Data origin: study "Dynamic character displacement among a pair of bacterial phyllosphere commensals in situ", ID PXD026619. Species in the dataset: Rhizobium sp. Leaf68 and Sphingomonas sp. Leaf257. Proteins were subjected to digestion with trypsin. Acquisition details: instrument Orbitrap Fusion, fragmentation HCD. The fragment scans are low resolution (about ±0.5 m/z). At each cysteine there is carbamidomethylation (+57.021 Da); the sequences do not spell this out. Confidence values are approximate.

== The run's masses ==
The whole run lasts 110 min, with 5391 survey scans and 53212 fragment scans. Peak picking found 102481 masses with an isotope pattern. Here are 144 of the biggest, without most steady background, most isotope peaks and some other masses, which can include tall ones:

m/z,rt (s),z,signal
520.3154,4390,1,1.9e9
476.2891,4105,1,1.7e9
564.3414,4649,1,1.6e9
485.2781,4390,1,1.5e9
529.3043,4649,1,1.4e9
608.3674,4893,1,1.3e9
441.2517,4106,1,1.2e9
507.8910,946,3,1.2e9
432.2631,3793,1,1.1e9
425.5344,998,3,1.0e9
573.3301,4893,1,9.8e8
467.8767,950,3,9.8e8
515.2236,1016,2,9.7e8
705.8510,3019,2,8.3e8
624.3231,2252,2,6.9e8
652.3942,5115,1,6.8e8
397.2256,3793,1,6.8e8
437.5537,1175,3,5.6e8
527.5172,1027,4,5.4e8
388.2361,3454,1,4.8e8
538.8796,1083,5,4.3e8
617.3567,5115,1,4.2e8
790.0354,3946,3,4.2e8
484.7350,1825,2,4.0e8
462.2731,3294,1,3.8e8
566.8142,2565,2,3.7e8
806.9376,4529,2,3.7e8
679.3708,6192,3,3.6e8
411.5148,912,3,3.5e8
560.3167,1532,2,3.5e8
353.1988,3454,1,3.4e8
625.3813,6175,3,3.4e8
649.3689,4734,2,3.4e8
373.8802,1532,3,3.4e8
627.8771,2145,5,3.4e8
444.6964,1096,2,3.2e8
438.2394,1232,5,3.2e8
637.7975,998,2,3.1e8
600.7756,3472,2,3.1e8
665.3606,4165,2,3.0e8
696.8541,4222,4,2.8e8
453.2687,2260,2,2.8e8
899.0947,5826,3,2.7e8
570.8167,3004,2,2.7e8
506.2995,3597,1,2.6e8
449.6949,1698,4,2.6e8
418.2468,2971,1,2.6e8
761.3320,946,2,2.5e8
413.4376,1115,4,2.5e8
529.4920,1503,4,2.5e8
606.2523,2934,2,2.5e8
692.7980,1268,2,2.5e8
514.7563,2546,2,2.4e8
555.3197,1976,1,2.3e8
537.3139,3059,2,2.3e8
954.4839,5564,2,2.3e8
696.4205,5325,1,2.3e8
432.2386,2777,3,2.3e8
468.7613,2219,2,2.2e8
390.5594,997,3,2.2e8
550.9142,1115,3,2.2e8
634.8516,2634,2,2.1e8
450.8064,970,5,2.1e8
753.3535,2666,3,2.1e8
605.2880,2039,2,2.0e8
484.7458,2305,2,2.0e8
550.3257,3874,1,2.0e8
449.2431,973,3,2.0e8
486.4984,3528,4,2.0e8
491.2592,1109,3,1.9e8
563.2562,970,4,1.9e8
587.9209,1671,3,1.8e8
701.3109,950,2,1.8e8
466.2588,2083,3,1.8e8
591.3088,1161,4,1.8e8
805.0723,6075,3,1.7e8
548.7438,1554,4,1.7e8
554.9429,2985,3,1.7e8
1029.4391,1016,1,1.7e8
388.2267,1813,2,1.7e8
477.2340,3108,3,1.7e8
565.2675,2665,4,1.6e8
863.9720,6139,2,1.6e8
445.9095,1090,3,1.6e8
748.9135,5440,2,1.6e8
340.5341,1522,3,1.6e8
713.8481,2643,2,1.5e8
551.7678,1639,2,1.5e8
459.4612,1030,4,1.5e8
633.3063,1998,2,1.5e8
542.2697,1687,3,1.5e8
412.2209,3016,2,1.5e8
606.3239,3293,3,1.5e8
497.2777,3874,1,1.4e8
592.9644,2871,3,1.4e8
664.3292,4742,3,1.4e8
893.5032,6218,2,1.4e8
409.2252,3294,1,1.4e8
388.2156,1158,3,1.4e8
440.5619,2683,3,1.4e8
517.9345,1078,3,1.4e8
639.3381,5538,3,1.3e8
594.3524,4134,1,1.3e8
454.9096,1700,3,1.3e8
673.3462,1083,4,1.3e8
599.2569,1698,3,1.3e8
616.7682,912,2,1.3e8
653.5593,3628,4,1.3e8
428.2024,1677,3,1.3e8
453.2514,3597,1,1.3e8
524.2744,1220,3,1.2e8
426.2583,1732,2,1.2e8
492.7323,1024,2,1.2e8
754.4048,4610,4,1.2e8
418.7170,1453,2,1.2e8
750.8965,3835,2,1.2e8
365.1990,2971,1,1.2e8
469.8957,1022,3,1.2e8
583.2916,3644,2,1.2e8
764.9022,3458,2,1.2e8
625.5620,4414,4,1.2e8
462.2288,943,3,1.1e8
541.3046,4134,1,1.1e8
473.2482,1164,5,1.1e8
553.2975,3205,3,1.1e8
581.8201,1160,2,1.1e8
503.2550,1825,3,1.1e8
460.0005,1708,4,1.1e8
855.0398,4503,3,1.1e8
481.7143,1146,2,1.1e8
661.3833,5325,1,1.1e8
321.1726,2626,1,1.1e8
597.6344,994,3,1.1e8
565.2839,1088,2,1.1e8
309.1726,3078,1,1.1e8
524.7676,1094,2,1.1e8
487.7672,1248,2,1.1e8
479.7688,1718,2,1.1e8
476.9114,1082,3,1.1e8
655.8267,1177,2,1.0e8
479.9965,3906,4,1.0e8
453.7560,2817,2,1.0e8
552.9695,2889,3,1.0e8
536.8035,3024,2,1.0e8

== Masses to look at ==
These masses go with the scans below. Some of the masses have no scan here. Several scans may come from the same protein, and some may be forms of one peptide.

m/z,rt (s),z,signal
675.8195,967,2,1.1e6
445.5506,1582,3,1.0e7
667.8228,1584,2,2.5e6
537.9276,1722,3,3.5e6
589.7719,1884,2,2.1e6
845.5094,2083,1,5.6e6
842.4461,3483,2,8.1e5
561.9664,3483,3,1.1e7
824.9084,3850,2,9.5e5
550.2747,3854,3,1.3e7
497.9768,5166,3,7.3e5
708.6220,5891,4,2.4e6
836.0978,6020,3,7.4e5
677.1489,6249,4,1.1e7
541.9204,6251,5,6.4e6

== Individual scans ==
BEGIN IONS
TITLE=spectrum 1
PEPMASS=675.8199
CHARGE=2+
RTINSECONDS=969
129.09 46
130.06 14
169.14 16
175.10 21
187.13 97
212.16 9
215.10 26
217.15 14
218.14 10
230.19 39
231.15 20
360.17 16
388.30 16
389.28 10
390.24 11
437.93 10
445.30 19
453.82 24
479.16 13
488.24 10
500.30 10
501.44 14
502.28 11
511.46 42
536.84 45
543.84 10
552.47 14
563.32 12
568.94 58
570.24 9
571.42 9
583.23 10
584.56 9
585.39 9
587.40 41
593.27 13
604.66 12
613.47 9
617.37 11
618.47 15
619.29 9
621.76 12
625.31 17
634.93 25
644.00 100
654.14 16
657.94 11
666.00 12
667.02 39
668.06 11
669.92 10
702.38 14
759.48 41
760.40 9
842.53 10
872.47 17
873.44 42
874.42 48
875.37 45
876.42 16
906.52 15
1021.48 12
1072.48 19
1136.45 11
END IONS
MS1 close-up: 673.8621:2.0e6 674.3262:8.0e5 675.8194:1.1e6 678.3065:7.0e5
Candidate: TLDDM[Oxidation]GDVQGKR
How sure: 0.99
Peak assignments: [(175.10, "y1"), (360.17, "y3"), (488.24, "y4"), (587.40, "y5"), (702.38, "y6"), (759.48, "y7"), (906.52, "y8"), (453.82, "y8^2"), (1021.48, "y9"), (511.46, "y9^2"), (1136.45, "y10"), (568.94, "y10^2"), (625.31, "y11^2"), (215.10, "b2"), (445.30, "b4"), (187.13, "a2"), (667.02, "p-18^2"), (760.40, "y7 M+1")]

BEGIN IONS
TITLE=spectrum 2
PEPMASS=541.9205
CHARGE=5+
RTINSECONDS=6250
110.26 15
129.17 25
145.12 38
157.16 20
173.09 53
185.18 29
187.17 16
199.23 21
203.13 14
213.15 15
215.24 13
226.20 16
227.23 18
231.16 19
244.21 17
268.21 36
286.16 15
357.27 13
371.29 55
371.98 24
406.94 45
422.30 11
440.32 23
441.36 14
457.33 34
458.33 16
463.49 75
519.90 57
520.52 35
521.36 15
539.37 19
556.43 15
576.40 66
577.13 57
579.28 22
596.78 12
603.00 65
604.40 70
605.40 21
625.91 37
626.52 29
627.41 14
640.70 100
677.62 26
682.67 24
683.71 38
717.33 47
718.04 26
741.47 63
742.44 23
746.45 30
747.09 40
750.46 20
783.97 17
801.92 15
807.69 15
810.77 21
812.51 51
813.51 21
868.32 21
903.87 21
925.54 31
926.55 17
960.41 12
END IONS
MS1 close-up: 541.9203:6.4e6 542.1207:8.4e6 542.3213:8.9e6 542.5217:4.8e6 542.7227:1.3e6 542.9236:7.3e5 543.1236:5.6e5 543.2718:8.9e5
Candidate: ATIATVTELADKGAIVLILAHFGRPK
How sure: 0.99
Peak assignments: [(244.21, "y2"), (457.33, "y4"), (604.40, "y5"), (741.47, "y6"), (371.29, "y6^2"), (812.51, "y7"), (406.94, "y7^2"), (925.54, "y8"), (463.49, "y8^2"), (519.90, "y9^2"), (576.40, "y10^2"), (625.91, "y11^2"), (682.67, "y12^2"), (718.04, "y13^2"), (746.45, "y14^2"), (810.77, "y15^2"), (868.32, "y16^2"), (903.87, "y17^2"), (603.00, "y17^3"), (960.41, "y18^2"), (640.70, "y18^3"), (683.71, "y19^3"), (173.09, "b2"), (286.16, "b3"), (357.27, "b4"), (129.17, "y1-18"), (226.20, "y2-18"), (268.21, "b3-18"), (539.37, "b6-18"), (145.12, "a2"), (440.32, "b5-18 or y4-17"), (750.46, "y21^3 or b22^3"), (605.40, "y5 M+1"), (742.44, "y6 M+1"), (813.51, "y7 M+1"), (926.55, "y8 M+1")]

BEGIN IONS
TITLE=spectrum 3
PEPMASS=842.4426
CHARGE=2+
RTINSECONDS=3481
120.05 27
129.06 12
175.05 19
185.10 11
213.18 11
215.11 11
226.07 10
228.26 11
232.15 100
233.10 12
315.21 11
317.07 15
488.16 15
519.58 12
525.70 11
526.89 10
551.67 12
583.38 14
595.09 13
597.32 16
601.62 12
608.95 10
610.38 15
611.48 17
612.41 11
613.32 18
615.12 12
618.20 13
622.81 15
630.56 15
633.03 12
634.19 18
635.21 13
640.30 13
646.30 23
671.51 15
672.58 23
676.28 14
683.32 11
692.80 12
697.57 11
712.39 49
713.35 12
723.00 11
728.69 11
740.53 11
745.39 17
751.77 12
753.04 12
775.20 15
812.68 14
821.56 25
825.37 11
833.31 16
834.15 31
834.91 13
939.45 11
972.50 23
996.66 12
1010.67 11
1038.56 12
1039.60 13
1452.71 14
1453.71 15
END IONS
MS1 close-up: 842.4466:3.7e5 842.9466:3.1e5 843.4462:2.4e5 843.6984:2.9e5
Candidate: VLVREDLNVPMADGR
How sure: 0.99
Peak assignments: [(175.05, "y1"), (232.15, "y2"), (646.30, "y6"), (745.39, "y7"), (972.50, "y9"), (608.95, "y11^2"), (213.18, "b2"), (597.32, "b5"), (712.39, "b6"), (825.37, "b7"), (939.45, "b8"), (1038.56, "b9"), (1452.71, "b13"), (215.11, "y2-17"), (1453.71, "y13-18"), (185.10, "a2"), (833.31, "p-18^2"), (713.35, "b6 M+1")]

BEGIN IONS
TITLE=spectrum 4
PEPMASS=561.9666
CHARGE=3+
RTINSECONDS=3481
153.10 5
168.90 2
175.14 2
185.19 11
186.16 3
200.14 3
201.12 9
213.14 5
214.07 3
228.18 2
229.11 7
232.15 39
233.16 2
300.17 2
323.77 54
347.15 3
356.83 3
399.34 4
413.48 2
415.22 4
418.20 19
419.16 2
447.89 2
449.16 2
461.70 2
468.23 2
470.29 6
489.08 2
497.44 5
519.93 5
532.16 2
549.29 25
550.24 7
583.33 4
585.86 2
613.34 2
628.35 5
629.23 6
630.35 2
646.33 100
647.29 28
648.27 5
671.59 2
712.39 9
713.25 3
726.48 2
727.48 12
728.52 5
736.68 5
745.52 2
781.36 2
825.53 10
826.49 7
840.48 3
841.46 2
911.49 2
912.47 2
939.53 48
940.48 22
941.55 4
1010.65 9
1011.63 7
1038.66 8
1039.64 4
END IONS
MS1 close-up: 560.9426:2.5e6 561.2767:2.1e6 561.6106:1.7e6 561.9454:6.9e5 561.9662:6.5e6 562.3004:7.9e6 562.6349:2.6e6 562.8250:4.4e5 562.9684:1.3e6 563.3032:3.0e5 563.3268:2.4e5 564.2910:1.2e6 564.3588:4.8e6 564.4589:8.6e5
The same neutral mass as scan 3, in a different charge state and at about the same time. The peaks in common include that scan's b6, b7, b8, b9, y1, y2, y6 and y7.
Candidate: VLVREDLNVPMADGR
How sure: 0.99
Peak assignments: [(175.14, "y1"), (232.15, "y2"), (347.15, "y3"), (418.20, "y4"), (549.29, "y5"), (646.33, "y6"), (323.77, "y6^2"), (745.52, "y7"), (213.14, "b2"), (468.23, "b4"), (712.39, "b6"), (356.83, "b6^2"), (825.53, "b7"), (939.53, "b8"), (470.29, "b8^2"), (1038.66, "b9"), (519.93, "b9^2"), (628.35, "y6-18"), (185.19, "a2"), (1010.65, "a9"), (419.16, "y4 M+1"), (550.24, "y5 M+1"), (647.29, "y6 M+1"), (713.25, "b6 M+1"), (826.49, "b7 M+1"), (940.48, "b8 M+1"), (1039.64, "b9 M+1")]

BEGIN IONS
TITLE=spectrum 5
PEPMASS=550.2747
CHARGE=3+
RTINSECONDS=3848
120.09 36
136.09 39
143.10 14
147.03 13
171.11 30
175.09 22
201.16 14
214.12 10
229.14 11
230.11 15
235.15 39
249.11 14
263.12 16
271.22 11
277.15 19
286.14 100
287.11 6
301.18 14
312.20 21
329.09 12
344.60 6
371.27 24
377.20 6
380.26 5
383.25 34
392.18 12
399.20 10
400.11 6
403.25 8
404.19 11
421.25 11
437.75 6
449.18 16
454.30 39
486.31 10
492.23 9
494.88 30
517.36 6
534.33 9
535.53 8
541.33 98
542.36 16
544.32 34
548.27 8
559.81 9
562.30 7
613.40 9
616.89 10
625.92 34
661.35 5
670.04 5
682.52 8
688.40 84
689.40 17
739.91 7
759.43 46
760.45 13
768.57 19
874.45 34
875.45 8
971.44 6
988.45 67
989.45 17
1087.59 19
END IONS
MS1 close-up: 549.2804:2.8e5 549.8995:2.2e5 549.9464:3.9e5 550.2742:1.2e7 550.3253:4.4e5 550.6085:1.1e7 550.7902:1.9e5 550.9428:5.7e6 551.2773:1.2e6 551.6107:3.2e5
Candidate: LGDLYVNDAFSAAHR
How sure: 0.99
Peak assignments: [(175.09, "y1"), (312.20, "y2"), (383.25, "y3"), (454.30, "y4"), (541.33, "y5"), (271.22, "y5^2"), (688.40, "y6"), (344.60, "y6^2"), (759.43, "y7"), (380.26, "y7^2"), (874.45, "y8"), (437.75, "y8^2"), (988.45, "y9"), (494.88, "y9^2"), (1087.59, "y10"), (625.92, "y11^2"), (682.52, "y12^2"), (739.91, "y13^2"), (768.57, "y14^2"), (171.11, "b2"), (286.14, "b3"), (399.20, "b4"), (562.30, "b5"), (661.35, "b6"), (971.44, "y9-17"), (616.89, "y11-18^2"), (143.10, "a2"), (534.33, "a5"), (371.27, "a4 or y7-18^2"), (120.09, "immonium F"), (136.09, "immonium Y"), (542.36, "y5 M+1"), (689.40, "y6 M+1"), (760.45, "y7 M+1"), (875.45, "y8 M+1"), (989.45, "y9 M+1")]

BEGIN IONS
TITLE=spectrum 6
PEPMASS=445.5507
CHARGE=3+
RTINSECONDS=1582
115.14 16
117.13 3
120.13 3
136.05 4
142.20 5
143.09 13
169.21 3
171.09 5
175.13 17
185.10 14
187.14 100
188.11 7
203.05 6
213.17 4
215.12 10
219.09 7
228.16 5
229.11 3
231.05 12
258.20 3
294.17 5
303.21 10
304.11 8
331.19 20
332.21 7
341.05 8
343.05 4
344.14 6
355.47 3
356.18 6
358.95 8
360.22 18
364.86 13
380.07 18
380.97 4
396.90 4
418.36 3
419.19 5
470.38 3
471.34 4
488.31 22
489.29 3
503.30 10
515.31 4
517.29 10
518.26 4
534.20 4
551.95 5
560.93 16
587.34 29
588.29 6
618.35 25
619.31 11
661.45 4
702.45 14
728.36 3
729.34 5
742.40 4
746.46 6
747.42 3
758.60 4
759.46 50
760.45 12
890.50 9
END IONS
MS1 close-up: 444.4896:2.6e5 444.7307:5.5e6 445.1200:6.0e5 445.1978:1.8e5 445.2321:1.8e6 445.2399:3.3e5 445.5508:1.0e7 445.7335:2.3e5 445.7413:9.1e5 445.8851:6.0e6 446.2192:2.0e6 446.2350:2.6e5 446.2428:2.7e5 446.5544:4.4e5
Compared with scan 1, the neutral mass is about 15.99 Da lighter. The peaks in common include scan 1's b2, y1, y3, y4, y5, y6 and y7. Shifted by that mass, divided by the ion's charge: that scan's y8 to 890.50, y9^2 to 503.30, y10^2 to 560.93.
Candidate: TLDDMGDVQGKR
How sure: 0.99
Peak assignments: [(175.13, "y1"), (303.21, "y2"), (360.22, "y3"), (488.31, "y4"), (587.34, "y5"), (294.17, "y5^2"), (702.45, "y6"), (759.46, "y7"), (380.07, "y7^2"), (890.50, "y8"), (503.30, "y9^2"), (560.93, "y10^2"), (215.12, "b2"), (742.40, "y7-17"), (187.14, "a2"), (489.29, "y4 M+1"), (588.29, "y5 M+1"), (760.45, "y7 M+1")]

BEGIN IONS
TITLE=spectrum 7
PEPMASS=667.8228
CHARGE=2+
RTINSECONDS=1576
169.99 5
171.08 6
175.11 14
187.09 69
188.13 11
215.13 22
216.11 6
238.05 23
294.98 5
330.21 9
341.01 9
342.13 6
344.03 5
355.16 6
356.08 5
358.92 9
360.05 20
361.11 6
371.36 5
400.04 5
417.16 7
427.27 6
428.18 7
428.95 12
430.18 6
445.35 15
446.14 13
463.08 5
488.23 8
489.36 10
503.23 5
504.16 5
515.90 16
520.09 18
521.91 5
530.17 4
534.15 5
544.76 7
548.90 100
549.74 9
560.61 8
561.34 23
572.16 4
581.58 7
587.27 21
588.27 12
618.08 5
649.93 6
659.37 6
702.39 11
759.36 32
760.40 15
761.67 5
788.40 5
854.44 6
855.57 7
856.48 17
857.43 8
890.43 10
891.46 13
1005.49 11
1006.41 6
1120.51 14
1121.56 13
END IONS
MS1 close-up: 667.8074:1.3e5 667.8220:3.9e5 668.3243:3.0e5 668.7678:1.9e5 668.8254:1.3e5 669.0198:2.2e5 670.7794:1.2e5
Same neutral mass as scan 6, in a different charge state and at about the same time. Shared peaks include scan 6's b2, y1, y4, y5, y6, y7, y8 and y9^2.
Candidate: TLDDMGDVQGKR
How sure: 0.99
Peak assignments: [(175.11, "y1"), (488.23, "y4"), (587.27, "y5"), (702.39, "y6"), (759.36, "y7"), (890.43, "y8"), (1005.49, "y9"), (503.23, "y9^2"), (1120.51, "y10"), (215.13, "b2"), (330.21, "b3"), (427.27, "b4-18"), (428.18, "b4-17"), (187.09, "a2"), (417.16, "a4"), (760.40, "y7 M+1"), (1006.41, "y9 M+1")]

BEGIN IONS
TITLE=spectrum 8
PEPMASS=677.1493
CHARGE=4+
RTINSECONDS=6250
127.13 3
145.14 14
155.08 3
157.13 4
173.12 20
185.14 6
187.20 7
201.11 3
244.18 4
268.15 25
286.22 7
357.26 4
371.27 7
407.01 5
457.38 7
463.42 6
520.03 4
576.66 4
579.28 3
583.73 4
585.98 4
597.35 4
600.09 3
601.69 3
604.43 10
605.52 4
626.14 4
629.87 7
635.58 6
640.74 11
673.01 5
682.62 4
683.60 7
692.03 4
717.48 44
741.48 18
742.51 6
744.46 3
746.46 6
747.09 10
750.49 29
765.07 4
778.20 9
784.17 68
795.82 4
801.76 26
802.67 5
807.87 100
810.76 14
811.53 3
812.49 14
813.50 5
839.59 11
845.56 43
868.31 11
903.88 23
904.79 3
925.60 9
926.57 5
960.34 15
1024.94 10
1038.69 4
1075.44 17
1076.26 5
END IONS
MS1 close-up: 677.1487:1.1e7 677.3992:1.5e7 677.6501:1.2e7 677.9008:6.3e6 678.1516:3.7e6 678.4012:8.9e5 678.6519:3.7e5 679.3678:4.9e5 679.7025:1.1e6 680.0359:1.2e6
Same neutral mass as scan 2, in a different charge state and at about the same time. Recurring here: scan 2's y8^2, y12^2, y14^2, y15^2, y16^2, y17^2, y18^2 and y18^3.
Candidate: ATIATVTELADKGAIVLILAHFGRPK
How sure: 0.99
Peak assignments: [(244.18, "y2"), (457.38, "y4"), (604.43, "y5"), (741.48, "y6"), (371.27, "y6^2"), (812.49, "y7"), (925.60, "y8"), (463.42, "y8^2"), (1038.69, "y9"), (682.62, "y12^2"), (746.46, "y14^2"), (810.76, "y15^2"), (868.31, "y16^2"), (903.88, "y17^2"), (960.34, "y18^2"), (640.74, "y18^3"), (1024.94, "y19^2"), (1075.44, "y20^2"), (717.48, "y20^3"), (784.17, "y22^3"), (807.87, "y23^3"), (845.56, "y24^3"), (173.12, "b2"), (286.22, "b3"), (357.26, "b4"), (778.20, "b16^2"), (155.08, "b2-18"), (268.15, "b3-18"), (145.14, "a2"), (750.49, "y21^3 or b22^3"), (605.52, "y5 M+1"), (742.51, "y6 M+1"), (813.50, "y7 M+1"), (926.57, "y8 M+1")]

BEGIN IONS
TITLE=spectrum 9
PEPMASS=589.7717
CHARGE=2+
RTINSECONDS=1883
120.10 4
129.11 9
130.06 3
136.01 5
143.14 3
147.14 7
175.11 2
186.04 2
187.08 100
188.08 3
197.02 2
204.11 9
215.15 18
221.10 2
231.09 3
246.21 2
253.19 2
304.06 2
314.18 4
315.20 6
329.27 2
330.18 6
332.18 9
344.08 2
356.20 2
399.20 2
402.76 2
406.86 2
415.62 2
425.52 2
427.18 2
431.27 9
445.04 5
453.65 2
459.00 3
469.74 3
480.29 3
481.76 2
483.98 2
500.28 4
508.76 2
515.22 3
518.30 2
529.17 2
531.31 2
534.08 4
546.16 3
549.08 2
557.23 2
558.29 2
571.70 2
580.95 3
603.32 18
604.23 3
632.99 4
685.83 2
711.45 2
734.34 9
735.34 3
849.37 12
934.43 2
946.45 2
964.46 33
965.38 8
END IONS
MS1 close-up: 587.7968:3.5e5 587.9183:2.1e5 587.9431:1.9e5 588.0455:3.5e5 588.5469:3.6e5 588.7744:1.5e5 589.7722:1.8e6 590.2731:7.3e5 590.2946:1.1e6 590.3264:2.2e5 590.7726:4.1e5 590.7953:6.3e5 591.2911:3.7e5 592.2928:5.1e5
Against scan 6, this peptide measures about 156.10 Da lighter. Recurring here: that scan's b2. Shifted by that mass: scan 6's y2 to 147.14 (y1 here), y3 to 204.11 (y2 here), y4 to 332.18 (y3 here), y5 to 431.27 (y4 here), y7 to 603.32 (y6 here).
Candidate: TLDDMGDVQGK
How sure: 0.99
Peak assignments: [(147.14, "y1"), (204.11, "y2"), (332.18, "y3"), (431.27, "y4"), (603.32, "y6"), (734.34, "y7"), (849.37, "y8"), (964.46, "y9"), (215.15, "b2"), (330.18, "b3"), (445.04, "b4"), (129.11, "y1-18"), (314.18, "y3-18"), (315.20, "y3-17"), (558.29, "b5-18"), (187.08, "a2"), (580.95, "p-18^2"), (604.23, "y6 M+1"), (735.34, "y7 M+1"), (965.38, "y9 M+1")]

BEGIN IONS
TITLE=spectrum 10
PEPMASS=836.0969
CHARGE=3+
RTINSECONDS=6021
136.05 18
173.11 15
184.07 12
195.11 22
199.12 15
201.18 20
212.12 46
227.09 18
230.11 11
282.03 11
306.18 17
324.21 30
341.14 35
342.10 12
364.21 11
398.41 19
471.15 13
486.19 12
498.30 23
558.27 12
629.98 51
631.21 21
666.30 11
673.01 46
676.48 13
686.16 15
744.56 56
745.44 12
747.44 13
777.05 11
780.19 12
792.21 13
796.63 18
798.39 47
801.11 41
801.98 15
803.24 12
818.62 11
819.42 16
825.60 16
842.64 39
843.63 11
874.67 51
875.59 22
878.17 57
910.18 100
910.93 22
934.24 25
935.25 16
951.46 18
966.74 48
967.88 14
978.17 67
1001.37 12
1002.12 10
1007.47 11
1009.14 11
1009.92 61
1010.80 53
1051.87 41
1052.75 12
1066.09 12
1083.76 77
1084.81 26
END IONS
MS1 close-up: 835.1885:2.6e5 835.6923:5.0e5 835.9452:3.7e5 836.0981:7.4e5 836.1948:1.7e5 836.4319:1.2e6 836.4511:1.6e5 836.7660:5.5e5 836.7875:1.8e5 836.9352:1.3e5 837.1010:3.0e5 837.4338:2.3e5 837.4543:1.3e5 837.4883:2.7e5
Candidate: NPEFSLAM[Oxidation]LTQPYSDVLGRPVR
How sure: 0.90
Peak assignments: [(796.63, "y7"), (629.98, "y11^2"), (744.56, "y13^2"), (801.11, "y14^2"), (874.67, "y15^2"), (910.18, "y16^2"), (966.74, "y17^2"), (1009.92, "y18^2"), (1083.76, "y19^2"), (212.12, "b2"), (341.14, "b3"), (195.11, "b2-17"), (471.15, "b4-17"), (558.27, "b5-17"), (184.07, "a2"), (798.39, "b14^2 or y21^3"), (136.05, "immonium Y")]

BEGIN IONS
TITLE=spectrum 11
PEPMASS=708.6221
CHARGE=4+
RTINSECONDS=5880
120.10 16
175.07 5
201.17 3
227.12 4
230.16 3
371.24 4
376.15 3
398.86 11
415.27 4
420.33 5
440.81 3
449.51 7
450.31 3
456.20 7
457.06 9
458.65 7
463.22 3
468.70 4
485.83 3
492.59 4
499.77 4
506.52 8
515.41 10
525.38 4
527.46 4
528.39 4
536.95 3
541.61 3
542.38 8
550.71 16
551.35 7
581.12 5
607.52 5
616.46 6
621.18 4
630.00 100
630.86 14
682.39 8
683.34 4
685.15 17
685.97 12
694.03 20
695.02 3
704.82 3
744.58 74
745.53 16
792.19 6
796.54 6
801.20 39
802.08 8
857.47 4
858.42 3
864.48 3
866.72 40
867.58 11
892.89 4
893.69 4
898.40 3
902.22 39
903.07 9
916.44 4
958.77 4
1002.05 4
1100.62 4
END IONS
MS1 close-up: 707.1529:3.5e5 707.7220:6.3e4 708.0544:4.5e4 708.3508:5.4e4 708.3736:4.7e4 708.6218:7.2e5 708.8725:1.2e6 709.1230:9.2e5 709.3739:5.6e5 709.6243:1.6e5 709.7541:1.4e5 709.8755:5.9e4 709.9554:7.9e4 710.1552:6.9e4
Compared with scan 10, this peptide measures about 325.19 Da heavier. Recurring here: that scan's y7, y11^2, y13^2 and y14^2.
Candidate: GQRNPEFSLAMLTQPYSDVLGRPVR
How sure: 0.99
Peak assignments: [(175.07, "y1"), (371.24, "y3"), (527.46, "y4"), (796.54, "y7"), (398.86, "y7^2"), (630.00, "y11^2"), (694.03, "y12^2"), (744.58, "y13^2"), (801.20, "y14^2"), (866.72, "y15^2"), (902.22, "y16^2"), (958.77, "y17^2"), (1002.05, "y18^2"), (456.20, "b4"), (682.39, "b6"), (916.44, "b8"), (515.41, "b9^2"), (1100.62, "b10"), (550.71, "b10^2"), (685.15, "y12-18^2"), (898.40, "b8-18"), (120.10, "immonium F"), (683.34, "b6 M+1")]

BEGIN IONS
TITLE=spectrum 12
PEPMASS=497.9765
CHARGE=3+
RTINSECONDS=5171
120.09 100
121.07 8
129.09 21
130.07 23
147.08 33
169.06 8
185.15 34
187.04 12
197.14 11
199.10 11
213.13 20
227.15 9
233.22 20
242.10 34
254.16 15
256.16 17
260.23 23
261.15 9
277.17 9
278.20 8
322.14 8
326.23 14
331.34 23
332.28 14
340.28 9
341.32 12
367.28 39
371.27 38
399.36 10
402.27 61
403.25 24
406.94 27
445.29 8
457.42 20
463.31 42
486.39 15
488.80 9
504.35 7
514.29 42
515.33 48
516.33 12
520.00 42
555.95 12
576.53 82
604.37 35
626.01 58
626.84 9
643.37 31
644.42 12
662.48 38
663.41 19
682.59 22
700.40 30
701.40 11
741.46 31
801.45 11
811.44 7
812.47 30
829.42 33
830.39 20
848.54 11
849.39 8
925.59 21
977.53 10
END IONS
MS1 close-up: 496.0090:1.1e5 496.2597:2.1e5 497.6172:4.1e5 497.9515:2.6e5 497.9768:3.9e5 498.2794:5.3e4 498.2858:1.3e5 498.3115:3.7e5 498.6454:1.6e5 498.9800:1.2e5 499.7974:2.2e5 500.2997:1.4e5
Against scan 2, the neutral mass is about 1213.66 Da lighter. The peaks in common include that scan's y7, y7^2, y8, y8^2, y9^2, y10^2, y11^2 and y12^2.
Candidate: GAIVLILAHFGRPK
How sure: 0.99
Peak assignments: [(147.08, "y1"), (457.42, "y4"), (604.37, "y5"), (741.46, "y6"), (371.27, "y6^2"), (812.47, "y7"), (406.94, "y7^2"), (925.59, "y8"), (463.31, "y8^2"), (520.00, "y9^2"), (576.53, "y10^2"), (626.01, "y11^2"), (682.59, "y12^2"), (129.09, "b2"), (242.10, "b3"), (130.07, "y1-17"), (227.15, "y2-17"), (662.48, "b7-18"), (367.28, "b8-18^2"), (120.09, "immonium F"), (663.41, "b7-18 M+1")]

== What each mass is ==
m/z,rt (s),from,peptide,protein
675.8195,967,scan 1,TLDDM[Oxidation]GDVQGKR,pgk
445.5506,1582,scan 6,TLDDMGDVQGKR,pgk
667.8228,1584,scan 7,TLDDMGDVQGKR,pgk
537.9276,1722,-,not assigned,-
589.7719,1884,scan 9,TLDDMGDVQGK,pgk
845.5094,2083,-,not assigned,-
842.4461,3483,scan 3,VLVREDLNVPMADGR,pgk
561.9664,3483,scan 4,VLVREDLNVPMADGR,pgk
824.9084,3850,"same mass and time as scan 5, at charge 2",LGDLYVNDAFSAAHR,pgk
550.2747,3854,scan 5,LGDLYVNDAFSAAHR,pgk
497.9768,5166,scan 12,GAIVLILAHFGRPK,pgk
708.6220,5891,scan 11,GQRNPEFSLAMLTQPYSDVLGRPVR,pgk
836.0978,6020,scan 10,NPEFSLAM[Oxidation]LTQPYSDVLGRPVR,pgk
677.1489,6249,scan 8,ATIATVTELADKGAIVLILAHFGRPK,pgk
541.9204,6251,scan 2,ATIATVTELADKGAIVLILAHFGRPK,pgk

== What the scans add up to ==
- Scans 1, 2, 3, 4, 5, 6, 7, 8, 9, 10, 11 and 12: 8 peptides of Phosphoglycerate kinase (pgk, A0A7Y7QRY5, Sphingomonas sanguinis). These scans cover residues 7-33, 42-92 and 140-154 of its 399 residues.